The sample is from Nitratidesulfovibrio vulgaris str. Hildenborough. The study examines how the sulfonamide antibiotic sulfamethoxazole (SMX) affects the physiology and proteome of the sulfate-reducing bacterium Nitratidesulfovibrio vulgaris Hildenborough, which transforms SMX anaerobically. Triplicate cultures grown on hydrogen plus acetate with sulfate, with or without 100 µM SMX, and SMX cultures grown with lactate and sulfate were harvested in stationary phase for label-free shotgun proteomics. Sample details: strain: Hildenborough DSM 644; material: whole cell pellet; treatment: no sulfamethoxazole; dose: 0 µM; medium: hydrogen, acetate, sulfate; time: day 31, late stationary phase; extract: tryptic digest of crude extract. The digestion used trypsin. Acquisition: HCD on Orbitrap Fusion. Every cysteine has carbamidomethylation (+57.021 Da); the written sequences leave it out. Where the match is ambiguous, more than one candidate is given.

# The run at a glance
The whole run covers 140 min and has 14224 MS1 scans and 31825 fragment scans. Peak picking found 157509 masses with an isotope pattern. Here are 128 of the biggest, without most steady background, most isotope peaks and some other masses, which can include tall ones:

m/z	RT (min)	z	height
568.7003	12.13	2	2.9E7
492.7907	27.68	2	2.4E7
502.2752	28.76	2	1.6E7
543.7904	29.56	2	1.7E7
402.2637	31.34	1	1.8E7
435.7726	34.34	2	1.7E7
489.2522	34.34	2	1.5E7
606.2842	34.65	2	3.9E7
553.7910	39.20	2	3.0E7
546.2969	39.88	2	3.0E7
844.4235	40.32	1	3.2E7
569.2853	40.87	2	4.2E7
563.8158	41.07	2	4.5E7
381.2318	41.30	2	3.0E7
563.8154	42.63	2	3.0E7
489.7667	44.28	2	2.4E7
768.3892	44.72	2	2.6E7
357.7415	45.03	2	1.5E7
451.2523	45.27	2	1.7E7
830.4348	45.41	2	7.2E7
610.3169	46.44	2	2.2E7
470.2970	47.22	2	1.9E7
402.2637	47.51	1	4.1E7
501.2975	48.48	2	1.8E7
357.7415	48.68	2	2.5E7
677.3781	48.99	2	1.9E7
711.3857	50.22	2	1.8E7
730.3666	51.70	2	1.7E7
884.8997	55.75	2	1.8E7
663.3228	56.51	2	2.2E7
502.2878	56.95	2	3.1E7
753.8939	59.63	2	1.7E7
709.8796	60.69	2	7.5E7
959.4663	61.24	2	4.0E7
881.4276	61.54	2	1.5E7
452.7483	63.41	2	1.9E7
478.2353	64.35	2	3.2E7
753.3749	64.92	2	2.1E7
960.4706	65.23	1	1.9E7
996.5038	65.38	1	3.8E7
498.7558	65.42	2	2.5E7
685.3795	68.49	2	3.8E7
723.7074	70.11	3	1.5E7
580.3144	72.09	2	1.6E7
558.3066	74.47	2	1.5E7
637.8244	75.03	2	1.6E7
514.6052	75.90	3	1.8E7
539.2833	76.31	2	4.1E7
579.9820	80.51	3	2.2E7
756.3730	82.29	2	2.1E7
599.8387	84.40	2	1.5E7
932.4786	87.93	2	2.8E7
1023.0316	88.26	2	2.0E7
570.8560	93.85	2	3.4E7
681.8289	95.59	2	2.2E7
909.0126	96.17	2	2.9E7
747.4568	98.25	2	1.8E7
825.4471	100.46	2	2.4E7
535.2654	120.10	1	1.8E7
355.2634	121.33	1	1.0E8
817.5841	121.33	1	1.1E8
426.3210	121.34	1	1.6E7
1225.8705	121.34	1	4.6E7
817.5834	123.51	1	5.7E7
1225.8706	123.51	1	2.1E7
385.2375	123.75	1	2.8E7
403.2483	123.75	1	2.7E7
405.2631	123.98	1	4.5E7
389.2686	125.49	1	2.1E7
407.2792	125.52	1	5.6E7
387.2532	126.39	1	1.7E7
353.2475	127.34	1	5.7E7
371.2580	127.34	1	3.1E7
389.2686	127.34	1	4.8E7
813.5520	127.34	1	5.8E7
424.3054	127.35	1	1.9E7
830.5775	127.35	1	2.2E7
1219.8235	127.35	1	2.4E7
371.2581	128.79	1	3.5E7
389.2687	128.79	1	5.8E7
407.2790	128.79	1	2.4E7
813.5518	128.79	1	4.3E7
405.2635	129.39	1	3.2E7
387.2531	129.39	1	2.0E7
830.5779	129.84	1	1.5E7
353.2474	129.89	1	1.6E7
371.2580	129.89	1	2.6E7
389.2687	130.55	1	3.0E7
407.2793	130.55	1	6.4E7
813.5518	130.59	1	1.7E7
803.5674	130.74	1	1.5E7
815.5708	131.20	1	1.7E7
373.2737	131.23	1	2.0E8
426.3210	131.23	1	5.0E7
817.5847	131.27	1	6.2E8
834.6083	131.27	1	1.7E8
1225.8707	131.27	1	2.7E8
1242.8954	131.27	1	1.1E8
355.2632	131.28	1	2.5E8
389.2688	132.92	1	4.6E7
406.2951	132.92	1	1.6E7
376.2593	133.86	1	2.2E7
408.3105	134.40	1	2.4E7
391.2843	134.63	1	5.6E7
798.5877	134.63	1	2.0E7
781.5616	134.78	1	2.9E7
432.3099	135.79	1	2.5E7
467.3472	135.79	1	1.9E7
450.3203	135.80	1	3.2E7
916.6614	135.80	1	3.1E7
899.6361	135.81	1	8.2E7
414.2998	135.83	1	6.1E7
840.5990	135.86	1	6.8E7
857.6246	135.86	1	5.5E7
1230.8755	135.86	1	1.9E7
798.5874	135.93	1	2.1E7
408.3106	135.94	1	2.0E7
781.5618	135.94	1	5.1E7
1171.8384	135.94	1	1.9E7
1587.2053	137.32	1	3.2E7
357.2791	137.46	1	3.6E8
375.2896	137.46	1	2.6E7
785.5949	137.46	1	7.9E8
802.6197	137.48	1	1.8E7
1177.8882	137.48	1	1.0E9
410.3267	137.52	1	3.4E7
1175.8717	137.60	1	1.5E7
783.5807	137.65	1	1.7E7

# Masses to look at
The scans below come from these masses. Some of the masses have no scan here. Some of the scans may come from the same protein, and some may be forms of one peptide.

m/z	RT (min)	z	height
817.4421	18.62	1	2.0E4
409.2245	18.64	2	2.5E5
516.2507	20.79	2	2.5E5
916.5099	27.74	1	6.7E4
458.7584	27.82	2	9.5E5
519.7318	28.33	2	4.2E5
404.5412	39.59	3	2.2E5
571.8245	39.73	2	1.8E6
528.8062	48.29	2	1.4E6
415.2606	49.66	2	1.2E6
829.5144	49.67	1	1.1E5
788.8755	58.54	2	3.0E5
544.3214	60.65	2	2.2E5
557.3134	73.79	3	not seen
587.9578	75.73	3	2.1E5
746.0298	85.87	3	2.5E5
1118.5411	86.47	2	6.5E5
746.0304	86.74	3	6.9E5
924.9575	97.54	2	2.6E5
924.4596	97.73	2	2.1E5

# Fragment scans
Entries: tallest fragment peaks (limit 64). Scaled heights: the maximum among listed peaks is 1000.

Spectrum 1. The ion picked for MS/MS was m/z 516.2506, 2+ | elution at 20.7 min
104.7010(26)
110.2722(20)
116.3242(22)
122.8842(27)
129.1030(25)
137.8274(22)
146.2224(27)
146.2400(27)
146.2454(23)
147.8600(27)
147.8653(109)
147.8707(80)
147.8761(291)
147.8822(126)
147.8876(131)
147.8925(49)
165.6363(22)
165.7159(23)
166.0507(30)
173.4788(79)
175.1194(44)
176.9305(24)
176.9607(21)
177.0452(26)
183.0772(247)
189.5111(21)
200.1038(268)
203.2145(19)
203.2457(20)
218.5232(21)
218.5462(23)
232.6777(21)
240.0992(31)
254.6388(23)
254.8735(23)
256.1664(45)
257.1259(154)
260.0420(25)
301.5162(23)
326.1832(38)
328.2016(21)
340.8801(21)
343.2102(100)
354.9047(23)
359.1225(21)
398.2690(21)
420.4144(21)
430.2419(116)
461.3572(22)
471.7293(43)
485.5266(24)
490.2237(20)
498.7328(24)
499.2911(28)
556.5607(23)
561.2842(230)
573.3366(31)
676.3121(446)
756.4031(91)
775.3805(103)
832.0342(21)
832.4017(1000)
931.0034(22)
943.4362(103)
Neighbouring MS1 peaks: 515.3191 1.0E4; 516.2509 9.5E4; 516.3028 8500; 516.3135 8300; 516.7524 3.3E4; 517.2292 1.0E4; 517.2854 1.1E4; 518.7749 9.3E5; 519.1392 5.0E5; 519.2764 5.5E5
Fragment annotation: 175.1194 y1 +R, 343.2102 y3 +PA, 430.2419 y4 +S, 561.2842 y5 +M, 676.3121 y6 +D, 775.3805 y7 +V, 832.4017 y8 +G, 200.1038 b2 +AQ, 257.1259 b3 +G, 326.1832 y3-NH3, 943.4362 y9-NH3, 471.7293 y9-H2O++, 183.0772 b2-NH3, 240.0992 b3-NH3
Possible sequences:
- AQGVDMSPAR | 0.99

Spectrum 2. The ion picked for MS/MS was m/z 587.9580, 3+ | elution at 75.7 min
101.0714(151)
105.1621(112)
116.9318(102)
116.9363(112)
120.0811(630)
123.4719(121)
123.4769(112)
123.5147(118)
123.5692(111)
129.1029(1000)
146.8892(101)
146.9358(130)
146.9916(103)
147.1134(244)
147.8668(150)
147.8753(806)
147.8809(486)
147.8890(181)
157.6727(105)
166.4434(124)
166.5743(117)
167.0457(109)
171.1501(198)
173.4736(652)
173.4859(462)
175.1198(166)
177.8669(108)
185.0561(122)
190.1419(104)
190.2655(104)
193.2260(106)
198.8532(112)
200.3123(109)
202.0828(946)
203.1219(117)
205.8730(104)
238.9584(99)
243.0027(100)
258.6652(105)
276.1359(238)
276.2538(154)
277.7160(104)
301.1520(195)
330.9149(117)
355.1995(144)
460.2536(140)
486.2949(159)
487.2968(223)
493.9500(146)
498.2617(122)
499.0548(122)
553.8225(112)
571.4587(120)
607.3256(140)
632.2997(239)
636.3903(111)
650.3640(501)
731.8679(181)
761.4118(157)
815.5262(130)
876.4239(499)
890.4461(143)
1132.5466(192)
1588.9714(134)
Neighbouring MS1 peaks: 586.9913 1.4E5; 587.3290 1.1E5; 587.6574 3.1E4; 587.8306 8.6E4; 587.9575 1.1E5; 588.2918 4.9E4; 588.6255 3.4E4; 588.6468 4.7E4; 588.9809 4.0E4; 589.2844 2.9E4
Fragment annotation: 147.1134 y1 +K, 876.4239 y8, 1132.5466 y11 +GAQ, 632.2997 y12++ +M, 202.0828 b2 +SN, 301.1520 b3 +V, 129.1029 y1-H2O, 185.0561 b2-NH3, 101.0714 imm. Q
Possible sequences:
- SNVVVMGAQWGDEGKGK | 0.90

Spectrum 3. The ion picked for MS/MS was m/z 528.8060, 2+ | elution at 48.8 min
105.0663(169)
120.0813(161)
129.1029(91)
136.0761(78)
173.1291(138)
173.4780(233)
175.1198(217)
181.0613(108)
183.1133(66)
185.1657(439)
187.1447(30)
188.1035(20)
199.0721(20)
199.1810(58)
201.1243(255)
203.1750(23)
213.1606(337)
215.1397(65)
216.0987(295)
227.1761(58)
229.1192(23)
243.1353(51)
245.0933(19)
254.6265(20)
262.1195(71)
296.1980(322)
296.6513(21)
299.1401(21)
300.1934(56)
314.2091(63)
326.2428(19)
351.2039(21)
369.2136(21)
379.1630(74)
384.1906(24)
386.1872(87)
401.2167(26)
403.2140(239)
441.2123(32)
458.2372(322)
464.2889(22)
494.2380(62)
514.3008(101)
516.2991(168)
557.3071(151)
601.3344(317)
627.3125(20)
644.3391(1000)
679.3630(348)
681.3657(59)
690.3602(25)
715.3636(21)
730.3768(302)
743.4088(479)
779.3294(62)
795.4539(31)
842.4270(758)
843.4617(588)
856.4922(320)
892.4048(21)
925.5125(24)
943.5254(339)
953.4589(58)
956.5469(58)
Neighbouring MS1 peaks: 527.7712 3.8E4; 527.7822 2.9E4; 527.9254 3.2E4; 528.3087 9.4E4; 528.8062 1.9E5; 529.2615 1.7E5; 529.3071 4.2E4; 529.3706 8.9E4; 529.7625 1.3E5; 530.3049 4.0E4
Fragment annotation: 175.1198 y1 +R, 401.2167 y3 +PE, 458.2372 y4 +G, 557.3071 y5 +V, 644.3391 y6 +S, 743.4088 y7 +V, 856.4922 y8 +L, 943.5254 y9 +S, 201.1243 b2 +IS, 314.2091 b3 +L, 384.1906 y3-NH3, 441.2123 y4-NH3, 627.3125 y6-NH3, 925.5125 y9-H2O, 183.1133 b2-H2O, 296.1980 b3-H2O, 173.1291 a2, 300.1934 int. SLV
Possible sequences:
- ISLVSVGPER | 0.99
Further peaks fit a co-eluting peptide: VLLESPIER, 2+, precursor 528.31. Ions: 213.1606 b2, 326.2428 b3, 514.3008 y4, 601.3344 y5, 730.3768 y6, 843.4617 y7, 956.5469 y8

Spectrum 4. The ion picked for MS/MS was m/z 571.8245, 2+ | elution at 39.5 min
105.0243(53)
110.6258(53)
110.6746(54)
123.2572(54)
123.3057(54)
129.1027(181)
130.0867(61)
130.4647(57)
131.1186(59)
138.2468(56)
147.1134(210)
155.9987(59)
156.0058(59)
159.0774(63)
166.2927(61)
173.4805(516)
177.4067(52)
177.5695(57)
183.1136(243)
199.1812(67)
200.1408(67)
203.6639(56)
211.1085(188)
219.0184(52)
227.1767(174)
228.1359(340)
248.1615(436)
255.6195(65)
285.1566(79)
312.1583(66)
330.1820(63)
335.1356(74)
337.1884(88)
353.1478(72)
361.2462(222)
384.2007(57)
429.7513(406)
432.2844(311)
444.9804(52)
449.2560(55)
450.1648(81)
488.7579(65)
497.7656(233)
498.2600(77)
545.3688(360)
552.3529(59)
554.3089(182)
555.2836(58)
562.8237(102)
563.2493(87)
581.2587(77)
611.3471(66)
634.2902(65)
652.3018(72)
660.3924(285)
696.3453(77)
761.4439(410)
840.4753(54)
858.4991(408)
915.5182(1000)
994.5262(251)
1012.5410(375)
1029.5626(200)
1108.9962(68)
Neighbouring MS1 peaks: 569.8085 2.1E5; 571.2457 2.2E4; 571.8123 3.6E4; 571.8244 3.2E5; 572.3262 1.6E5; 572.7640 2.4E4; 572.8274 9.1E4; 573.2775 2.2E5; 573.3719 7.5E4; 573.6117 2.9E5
Fragment annotation: 147.1134 y1 +K, 248.1615 y2 +T, 361.2462 y3 +L, 432.2844 y4 +A, 545.3688 y5 +I, 660.3924 y6 +D, 761.4439 y7 +T, 858.4991 y8 +P, 429.7513 y8++, 915.5182 y9 +G, 1029.5626 y10 +N, 228.1359 b2 +LN, 285.1566 b3 +G, 129.1027 y1-H2O, 130.0867 y1-NH3, 449.2560 y9-H2O++, 1012.5410 y10-NH3, 211.1085 b2-NH3, 581.2587 b6-NH3, 200.1408 a2, 562.8237 precursor-H2O++, 498.2600 int. PTDIA, 611.3471 int. PTDIAL
Possible sequences:
- LNGPTDIALTK | 0.99

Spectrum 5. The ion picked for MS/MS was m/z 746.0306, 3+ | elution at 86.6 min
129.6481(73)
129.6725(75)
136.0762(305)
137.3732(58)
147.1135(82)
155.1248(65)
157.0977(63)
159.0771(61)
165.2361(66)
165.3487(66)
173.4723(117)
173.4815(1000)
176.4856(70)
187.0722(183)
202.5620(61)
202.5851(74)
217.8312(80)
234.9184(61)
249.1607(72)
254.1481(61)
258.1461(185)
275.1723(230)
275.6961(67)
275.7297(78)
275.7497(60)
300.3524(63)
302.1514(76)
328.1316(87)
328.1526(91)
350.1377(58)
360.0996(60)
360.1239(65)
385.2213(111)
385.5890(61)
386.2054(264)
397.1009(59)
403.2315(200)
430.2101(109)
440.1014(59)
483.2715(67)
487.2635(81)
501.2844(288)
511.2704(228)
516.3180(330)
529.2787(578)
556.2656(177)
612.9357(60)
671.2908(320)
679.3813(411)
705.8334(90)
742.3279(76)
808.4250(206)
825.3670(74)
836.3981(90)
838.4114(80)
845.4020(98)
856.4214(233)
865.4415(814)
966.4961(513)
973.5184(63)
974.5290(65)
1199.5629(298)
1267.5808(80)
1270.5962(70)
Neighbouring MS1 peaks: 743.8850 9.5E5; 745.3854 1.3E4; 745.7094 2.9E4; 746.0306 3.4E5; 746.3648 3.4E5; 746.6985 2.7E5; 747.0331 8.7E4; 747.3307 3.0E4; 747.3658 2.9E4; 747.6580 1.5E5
Fragment annotation: 147.1135 y1 +K, 275.1723 y2 +Q, 403.2315 y3 +Q, 516.3180 y4 +L, 679.3813 y5 +Y, 808.4250 y6 +E, 865.4415 y7 +G, 966.4961 y8 +T, 1267.5808 y11 +DDA, 157.0977 b2 +VG, 529.2787 b6, 856.4214 b9 +PTE, 1199.5629 b12 +LDD, 1270.5962 b13 +A, 258.1461 y2-NH3, 385.2213 y3-H2O, 386.2054 y3-NH3, 845.4020 y15-H2O++, 511.2704 b6-H2O, 838.4114 b9-H2O, 501.2844 a6, 159.0771 int. TG, 187.0722 int. DA, 302.1514 int. GPF, 328.1526 int. PTE, 350.1377 int. GEY, 556.2656 int. PTELD, 671.2908 int. PTELDD, 136.0762 imm. Y
Possible sequences:
- VGAGPFPTELDDATGEYLQQK | 0.99

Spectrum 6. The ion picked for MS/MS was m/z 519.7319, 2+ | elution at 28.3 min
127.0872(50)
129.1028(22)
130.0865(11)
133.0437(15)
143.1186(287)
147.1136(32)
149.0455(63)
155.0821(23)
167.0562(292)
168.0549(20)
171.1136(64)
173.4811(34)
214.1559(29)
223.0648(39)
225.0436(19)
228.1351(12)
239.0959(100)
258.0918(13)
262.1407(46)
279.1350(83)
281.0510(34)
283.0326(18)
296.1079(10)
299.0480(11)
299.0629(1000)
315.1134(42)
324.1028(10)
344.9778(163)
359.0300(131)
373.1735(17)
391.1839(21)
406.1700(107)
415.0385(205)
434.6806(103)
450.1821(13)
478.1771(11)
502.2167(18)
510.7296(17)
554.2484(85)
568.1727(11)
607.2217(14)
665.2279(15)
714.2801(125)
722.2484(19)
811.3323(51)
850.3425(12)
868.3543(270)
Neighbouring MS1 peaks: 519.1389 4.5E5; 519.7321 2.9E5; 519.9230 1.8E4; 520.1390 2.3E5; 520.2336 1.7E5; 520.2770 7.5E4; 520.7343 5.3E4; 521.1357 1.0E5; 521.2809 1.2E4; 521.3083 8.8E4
Fragment annotation: 147.1136 y1 +K, 262.1407 y2 +D, 391.1839 y3 +E, 554.2484 y4 +Y, 714.2801 y5 +C, 811.3323 y6 +P, 406.1700 y6++, 868.3543 y7 +G, 434.6806 y7++, 171.1136 b2 +GI, 228.1351 b3 +G, 129.1028 y1-H2O, 130.0865 y1-NH3, 373.1735 y3-H2O, 850.3425 y7-H2O, 143.1186 a2, 510.7296 precursor-H2O++, 315.1134 int. GPC, 478.1771 int. GPCY, 568.1727 int. CYED, 665.2279 int. PCYED, 133.0437 imm. C(cam)
Possible sequences:
- GIGPCYEDK | 0.99

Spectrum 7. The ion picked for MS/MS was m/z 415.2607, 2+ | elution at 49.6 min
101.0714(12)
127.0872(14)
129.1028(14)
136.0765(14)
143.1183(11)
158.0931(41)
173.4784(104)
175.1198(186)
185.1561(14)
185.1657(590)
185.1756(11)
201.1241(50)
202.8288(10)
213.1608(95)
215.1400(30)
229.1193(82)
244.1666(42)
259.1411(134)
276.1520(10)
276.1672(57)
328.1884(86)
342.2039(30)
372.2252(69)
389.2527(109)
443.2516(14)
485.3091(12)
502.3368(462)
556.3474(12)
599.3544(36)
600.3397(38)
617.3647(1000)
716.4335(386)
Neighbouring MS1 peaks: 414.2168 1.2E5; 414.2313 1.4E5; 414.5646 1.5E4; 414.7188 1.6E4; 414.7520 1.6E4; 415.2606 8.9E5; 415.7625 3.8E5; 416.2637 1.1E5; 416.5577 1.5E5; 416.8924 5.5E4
Fragment annotation: 175.1198 y1 +R, 276.1672 y2 +T, 389.2527 y3 +L, 502.3368 y4 +L, 617.3647 y5 +D, 716.4335 y6 +V, 213.1608 b2 +IV, 328.1884 b3 +D, 158.0931 y1-NH3, 259.1411 y2-NH3, 372.2252 y3-NH3, 485.3091 y4-NH3, 599.3544 y5-H2O, 600.3397 y5-NH3, 185.1657 a2, 201.1241 int. DL-CO, 215.1400 int. LT, 229.1193 int. DL, 342.2039 int. DLL, 443.2516 int. DLLT
Possible sequences:
- IVDLLTR | 0.99

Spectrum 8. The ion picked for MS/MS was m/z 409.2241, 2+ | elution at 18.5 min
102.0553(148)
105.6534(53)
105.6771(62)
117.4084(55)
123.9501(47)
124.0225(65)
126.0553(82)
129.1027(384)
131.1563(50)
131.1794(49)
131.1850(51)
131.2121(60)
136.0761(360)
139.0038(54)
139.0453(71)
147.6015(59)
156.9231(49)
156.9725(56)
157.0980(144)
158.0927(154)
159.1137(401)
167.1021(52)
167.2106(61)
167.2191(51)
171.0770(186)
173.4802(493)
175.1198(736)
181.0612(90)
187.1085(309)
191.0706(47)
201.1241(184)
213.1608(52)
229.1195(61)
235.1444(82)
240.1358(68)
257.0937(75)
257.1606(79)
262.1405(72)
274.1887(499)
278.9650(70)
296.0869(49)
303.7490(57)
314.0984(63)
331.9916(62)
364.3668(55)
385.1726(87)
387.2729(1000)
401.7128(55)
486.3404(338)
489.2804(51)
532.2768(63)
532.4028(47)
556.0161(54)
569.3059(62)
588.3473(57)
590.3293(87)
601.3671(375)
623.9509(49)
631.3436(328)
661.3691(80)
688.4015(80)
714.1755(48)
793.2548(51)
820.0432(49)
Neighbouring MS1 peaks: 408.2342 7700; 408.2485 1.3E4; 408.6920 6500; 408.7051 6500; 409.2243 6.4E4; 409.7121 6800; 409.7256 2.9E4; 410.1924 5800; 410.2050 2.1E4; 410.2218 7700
Fragment annotation: 175.1198 y1 +R, 274.1887 y2 +V, 387.2729 y3 +I, 486.3404 y4 +V, 601.3671 y5 +D, 688.4015 y6 +S, 158.0927 y1-NH3, 257.1606 y2-NH3, 314.0984 b3-H2O, 102.0553 a1
Possible sequences:
- ESDVIVR | 0.98

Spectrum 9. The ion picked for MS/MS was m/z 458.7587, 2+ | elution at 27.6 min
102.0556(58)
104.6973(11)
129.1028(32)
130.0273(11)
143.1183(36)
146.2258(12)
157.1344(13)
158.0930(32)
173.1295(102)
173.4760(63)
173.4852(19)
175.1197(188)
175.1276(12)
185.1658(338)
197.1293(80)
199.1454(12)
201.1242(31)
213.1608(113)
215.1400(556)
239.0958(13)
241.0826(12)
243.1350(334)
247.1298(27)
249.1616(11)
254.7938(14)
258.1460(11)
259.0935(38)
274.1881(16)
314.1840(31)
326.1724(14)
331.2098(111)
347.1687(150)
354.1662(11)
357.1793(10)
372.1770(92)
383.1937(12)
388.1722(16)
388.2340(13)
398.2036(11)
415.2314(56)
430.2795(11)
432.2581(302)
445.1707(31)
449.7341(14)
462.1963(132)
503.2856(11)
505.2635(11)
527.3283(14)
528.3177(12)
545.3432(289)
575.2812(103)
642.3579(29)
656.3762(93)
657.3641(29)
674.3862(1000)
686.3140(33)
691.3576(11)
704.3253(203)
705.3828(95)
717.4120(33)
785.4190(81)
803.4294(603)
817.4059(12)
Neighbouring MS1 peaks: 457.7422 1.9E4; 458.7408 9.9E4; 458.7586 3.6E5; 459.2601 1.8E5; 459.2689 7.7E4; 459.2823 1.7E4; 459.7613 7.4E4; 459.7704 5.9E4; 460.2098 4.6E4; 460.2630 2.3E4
Fragment annotation: 175.1197 y1 +R, 274.1881 y2 +V, 331.2098 y3 +G, 432.2581 y4 +T, 545.3432 y5 +I, 674.3862 y6 +E, 803.4294 y7 +E, 243.1350 b2 +IE, 372.1770 b3 +E, 158.0930 y1-NH3, 314.1840 y3-NH3, 415.2314 y4-NH3, 527.3283 y5-H2O, 528.3177 y5-NH3, 656.3762 y6-H2O, 657.3641 y6-NH3, 785.4190 y7-H2O, 354.1662 b3-H2O, 215.1400 a2, 241.0826 int. EE-H2O, 258.1460 int. TGV, 259.0935 int. EE, 102.0556 imm. E
Possible sequences:
- IEEITGVR | 0.99

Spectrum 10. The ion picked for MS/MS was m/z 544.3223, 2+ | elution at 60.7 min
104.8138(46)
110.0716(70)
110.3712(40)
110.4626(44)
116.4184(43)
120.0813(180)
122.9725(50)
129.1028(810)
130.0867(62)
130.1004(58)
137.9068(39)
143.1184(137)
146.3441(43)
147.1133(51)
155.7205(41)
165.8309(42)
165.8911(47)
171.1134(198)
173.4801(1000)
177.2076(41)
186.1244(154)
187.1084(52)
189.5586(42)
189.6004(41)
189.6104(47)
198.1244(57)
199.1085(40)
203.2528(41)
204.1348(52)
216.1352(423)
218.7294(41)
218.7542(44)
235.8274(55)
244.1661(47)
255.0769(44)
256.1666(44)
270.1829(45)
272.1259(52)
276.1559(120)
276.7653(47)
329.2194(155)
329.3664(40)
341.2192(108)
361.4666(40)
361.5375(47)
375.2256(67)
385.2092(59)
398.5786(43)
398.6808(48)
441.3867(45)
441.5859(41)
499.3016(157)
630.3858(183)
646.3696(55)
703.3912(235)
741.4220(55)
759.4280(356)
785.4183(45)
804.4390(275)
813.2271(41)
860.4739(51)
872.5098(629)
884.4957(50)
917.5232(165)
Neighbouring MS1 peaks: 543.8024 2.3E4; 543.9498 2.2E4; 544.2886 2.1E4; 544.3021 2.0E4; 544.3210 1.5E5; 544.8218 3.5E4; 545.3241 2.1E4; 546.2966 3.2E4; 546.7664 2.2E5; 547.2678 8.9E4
Fragment annotation: 147.1133 y1 +K, 276.1559 y2 +E, 375.2256 y3 +V, 630.3858 y6 +AAL, 759.4280 y7 +E, 872.5098 y8 +I, 216.1352 b2 +SK, 329.2194 b3 +I, 129.1028 y1-H2O, 130.0867 y1-NH3, 741.4220 y7-H2O, 198.1244 b2-H2O, 199.1085 b2-NH3, 256.1666 int. AAL, 272.1259 int. EAA, 385.2092 int. IEAA
Possible sequences:
- SKIEAALVEK | 0.99
Further peaks fit a co-eluting peptide: AVLTGFGPAVR, 2+, precursor 544.32. Ions: 171.1134 b2, 499.3016 y5, 646.3696 y6, 703.3912 y7, 804.4390 y8, 917.5232 y9

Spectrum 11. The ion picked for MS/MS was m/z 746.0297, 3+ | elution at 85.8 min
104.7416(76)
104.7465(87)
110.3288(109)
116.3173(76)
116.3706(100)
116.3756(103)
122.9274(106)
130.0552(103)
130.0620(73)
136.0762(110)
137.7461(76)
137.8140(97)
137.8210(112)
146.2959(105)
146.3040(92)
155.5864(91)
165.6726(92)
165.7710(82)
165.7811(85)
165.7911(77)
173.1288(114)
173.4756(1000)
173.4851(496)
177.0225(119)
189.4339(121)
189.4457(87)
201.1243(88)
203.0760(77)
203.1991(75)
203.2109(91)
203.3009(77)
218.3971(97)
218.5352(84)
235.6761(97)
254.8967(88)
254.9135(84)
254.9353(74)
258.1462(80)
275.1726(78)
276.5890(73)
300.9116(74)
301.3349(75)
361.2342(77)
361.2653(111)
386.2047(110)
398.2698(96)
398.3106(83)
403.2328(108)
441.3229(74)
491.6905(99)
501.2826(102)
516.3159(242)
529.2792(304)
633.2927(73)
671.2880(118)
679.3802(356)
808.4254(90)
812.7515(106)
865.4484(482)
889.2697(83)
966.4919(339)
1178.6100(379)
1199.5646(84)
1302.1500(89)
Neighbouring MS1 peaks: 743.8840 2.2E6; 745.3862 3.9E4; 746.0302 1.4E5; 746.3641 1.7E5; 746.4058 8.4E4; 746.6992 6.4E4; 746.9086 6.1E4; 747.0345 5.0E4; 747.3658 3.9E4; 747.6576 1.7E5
The same precursor as scan 5. Recurring here: that scan's b12, y2, y3, y4, y5, y6, y7 and y8.
Fragment annotation: 275.1726 y2 +QK, 403.2328 y3 +Q, 516.3159 y4 +L, 679.3802 y5 +Y, 808.4254 y6 +E, 865.4484 y7 +G, 966.4919 y8 +T, 529.2792 b6, 1199.5646 b12, 258.1462 y2-NH3, 386.2047 y3-NH3, 501.2826 a6, 671.2880 int. PTELDD, 136.0762 imm. Y
Possible sequences:
- VGAGPFPTELDDATGEYLQQK | 0.90

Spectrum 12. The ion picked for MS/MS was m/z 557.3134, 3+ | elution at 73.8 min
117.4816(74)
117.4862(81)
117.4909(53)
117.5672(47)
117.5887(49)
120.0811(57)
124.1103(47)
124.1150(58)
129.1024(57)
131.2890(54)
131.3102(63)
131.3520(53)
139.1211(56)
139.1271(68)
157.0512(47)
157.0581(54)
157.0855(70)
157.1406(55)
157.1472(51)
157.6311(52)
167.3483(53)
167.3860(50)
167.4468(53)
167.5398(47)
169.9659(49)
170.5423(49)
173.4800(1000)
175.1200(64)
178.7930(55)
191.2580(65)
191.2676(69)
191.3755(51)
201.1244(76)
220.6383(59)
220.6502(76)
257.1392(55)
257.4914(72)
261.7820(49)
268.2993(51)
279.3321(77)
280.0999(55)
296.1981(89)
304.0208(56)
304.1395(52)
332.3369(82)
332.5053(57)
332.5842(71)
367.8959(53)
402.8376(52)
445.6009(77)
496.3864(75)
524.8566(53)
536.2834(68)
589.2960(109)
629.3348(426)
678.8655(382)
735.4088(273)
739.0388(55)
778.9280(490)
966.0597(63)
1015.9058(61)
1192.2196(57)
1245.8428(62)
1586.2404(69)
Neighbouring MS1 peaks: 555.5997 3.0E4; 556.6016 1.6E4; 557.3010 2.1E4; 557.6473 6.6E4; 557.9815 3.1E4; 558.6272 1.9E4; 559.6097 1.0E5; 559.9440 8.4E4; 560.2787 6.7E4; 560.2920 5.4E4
Fragment annotation: 175.1200 y1 +R, 536.2834 y9++, 629.3348 y11++ +SV, 678.8655 y12++ +V, 735.4088 y13++ +L, 778.9280 y14++ +S, 201.1244 b2 +IS, 296.1981 b3-H2O
Possible sequences:
- ISLVSVGPERDQTIR | 0.90

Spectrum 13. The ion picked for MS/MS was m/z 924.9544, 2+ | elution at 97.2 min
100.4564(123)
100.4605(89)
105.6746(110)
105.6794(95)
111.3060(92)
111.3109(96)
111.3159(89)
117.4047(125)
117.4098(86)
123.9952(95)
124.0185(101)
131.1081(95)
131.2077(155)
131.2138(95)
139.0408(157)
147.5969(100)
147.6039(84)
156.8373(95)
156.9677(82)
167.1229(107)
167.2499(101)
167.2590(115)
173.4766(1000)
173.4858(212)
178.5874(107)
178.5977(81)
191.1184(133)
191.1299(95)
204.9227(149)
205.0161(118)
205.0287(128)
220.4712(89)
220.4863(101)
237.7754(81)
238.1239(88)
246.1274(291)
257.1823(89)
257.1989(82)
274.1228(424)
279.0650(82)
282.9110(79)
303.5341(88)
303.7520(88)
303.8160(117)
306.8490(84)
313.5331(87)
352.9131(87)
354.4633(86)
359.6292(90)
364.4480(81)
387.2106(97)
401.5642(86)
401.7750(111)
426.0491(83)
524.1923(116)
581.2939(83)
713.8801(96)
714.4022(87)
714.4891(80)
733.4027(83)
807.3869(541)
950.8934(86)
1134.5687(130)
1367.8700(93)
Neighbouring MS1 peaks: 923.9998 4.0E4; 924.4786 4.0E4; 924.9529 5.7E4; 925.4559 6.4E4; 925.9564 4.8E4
Fragment annotation: 581.2939 y4, 807.3869 y6 +PE, 1134.5687 y9 +VLD, 274.1228 b2 +CL, 387.2106 b3 +I, 246.1274 a2
Possible sequences:
- CLIGN(deam)GVVLDPEVFCR | 0.55

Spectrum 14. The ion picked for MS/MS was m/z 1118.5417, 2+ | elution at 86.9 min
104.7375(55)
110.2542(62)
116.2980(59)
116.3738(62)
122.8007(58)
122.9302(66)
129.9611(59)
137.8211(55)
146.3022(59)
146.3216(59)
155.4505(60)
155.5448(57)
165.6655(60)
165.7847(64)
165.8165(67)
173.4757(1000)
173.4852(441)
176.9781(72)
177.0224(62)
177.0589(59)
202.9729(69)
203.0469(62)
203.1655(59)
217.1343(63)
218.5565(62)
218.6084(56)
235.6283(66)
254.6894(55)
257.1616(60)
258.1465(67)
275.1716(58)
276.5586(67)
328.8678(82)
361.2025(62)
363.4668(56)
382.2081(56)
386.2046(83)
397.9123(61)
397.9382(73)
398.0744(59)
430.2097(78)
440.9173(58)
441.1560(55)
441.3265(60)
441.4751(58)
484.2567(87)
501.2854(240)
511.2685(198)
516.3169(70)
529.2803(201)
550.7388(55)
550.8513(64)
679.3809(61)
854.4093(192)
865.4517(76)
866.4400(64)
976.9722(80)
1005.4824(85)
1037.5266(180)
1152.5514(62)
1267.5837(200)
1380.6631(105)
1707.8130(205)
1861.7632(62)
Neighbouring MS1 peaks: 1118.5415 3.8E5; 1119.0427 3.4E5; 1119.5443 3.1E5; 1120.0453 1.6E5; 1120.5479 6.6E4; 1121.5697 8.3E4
The same neutral mass as scan 5, in a different charge state and at about the same time. Recurring here: scan 5's b6, y2, y4, y5, y7 and y11.
Fragment annotation: 275.1716 y2 +QK, 516.3169 y4 +LQ, 679.3809 y5 +Y, 865.4517 y7 +GE, 1037.5266 y9 +AT, 1152.5514 y10 +D, 1267.5837 y11 +D, 1380.6631 y12 +L, 1707.8130 y15 +PTE, 854.4093 y15++, 382.2081 b5, 529.2803 b6 +F, 257.1616 y2-H2O, 258.1465 y2-NH3, 386.2046 y3-NH3, 511.2685 b6-H2O, 501.2854 a6
Possible sequences:
- VGAGPFPTELDDATGEYLQQK | 0.99

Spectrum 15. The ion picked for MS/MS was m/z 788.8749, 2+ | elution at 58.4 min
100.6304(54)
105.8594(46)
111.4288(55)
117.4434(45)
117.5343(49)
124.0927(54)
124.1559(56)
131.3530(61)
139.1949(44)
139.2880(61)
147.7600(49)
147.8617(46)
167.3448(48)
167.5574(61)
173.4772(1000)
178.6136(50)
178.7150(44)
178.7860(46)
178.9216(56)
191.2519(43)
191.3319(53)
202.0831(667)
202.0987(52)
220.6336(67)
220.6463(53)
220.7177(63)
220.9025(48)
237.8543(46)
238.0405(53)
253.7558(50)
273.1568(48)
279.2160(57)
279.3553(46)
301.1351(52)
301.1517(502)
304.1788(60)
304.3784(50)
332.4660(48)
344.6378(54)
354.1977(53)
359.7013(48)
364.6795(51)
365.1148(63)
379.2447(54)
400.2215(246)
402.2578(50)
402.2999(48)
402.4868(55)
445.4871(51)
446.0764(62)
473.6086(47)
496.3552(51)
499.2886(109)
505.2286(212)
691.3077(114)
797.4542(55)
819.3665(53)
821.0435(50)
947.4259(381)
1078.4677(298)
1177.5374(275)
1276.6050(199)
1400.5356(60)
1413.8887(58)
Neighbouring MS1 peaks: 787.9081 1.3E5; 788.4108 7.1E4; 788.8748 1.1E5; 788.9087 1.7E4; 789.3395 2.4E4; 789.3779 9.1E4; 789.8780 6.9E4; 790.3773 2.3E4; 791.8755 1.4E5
Relative to scan 2, this peptide measures about 185.12 Da lighter. Shared peaks include that scan's b2 and b3. Shifted by that mass: scan 2's y8 to 691.3077 (y6 here), y11 to 947.4259 (y9 here).
Fragment annotation: 505.2286 y5, 691.3077 y6 +W, 819.3665 y7 +Q, 947.4259 y9 +GA, 1078.4677 y10 +M, 1177.5374 y11 +V, 1276.6050 y12 +V, 202.0831 b2 +SN, 301.1517 b3 +V, 400.2215 b4 +V, 499.2886 b5 +V, 273.1568 a3
Possible sequences:
- SNVVVMGAQWGDEGK | 0.99

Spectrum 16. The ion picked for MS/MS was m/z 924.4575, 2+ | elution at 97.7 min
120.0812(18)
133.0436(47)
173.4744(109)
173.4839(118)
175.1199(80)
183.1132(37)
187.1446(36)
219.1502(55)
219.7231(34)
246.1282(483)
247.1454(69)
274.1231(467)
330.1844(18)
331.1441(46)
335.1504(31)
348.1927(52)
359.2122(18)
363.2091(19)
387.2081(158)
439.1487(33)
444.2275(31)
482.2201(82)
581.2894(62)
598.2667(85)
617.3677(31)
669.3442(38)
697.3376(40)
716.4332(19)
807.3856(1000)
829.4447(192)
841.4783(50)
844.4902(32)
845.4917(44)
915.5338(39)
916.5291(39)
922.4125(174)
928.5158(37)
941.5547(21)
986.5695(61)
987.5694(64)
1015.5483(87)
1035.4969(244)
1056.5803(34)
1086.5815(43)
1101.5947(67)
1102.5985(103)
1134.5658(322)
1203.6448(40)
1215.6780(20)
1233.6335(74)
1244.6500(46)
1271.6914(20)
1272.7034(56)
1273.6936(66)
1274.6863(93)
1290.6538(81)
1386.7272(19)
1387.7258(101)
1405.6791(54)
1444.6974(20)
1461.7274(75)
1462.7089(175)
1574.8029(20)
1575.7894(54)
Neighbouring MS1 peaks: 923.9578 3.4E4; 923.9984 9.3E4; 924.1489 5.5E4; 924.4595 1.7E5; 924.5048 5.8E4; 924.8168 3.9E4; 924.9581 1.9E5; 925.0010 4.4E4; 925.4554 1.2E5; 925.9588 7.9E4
Fragment annotation: 175.1199 y1 +R, 335.1504 y2 +C, 482.2201 y3 +F, 581.2894 y4 +V, 807.3856 y6 +PE, 922.4125 y7 +D, 1035.4969 y8 +L, 1134.5658 y9 +V, 1233.6335 y10 +V, 1290.6538 y11 +G, 1461.7274 y13 +GN, 1574.8029 y14 +I, 274.1231 b2 +CL, 387.2081 b3 +I, 444.2275 b4 +G, 1444.6974 y13-NH3, 598.2667 b6-NH3, 697.3376 b7-NH3, 133.0436 a1, 246.1282 a2, 359.2122 a3, 219.1502 int. VF-CO, 247.1454 int. VF, 120.0812 imm. F
Possible sequences:
- CLIGNGVVLDPEVFCR | 0.99

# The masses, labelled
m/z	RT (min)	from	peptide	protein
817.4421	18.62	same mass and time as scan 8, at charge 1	ESDVIVR	purA
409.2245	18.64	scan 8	ESDVIVR	purA
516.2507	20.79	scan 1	AQGVDMSPAR	purA
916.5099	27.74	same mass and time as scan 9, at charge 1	IEEITGVR	purA
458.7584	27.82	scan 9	IEEITGVR	purA
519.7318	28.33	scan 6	GIGPCYEDK	purA
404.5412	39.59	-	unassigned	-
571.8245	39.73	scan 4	LNGPTDIALTK	purA
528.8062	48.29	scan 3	ISLVSVGPER	purA
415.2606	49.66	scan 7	IVDLLTR	purA
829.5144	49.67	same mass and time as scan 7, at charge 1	IVDLLTR	purA
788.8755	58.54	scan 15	SNVVVMGAQWGDEGK	purA
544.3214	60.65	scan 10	SKIEAALVEK	purA
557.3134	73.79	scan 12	ISLVSVGPERDQTIR	purA
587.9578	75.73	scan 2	SNVVVMGAQWGDEGKGK	purA
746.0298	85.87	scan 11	VGAGPFPTELDDATGEYLQQK	purA
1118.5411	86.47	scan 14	VGAGPFPTELDDATGEYLQQK	purA
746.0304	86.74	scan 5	VGAGPFPTELDDATGEYLQQK	purA
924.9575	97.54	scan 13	CLIGN(deam)GVVLDPEVFCR (uncertain)	purA, if the peptide is right
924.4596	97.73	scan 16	CLIGNGVVLDPEVFCR	purA

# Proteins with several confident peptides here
- Scans 1, 2, 3, 4, 5, 6, 7, 8, 9, 10, 11, 12, 14, 15 and 16: 13 peptides of Adenylosuccinate synthetase (purA, Q725K9). These scans cover residues 2-32, 66-81, 88-97, 134-142, 161-170, 275-295, 323-333 and 403-425 of its 426 residues. Scan 13 may belong here too.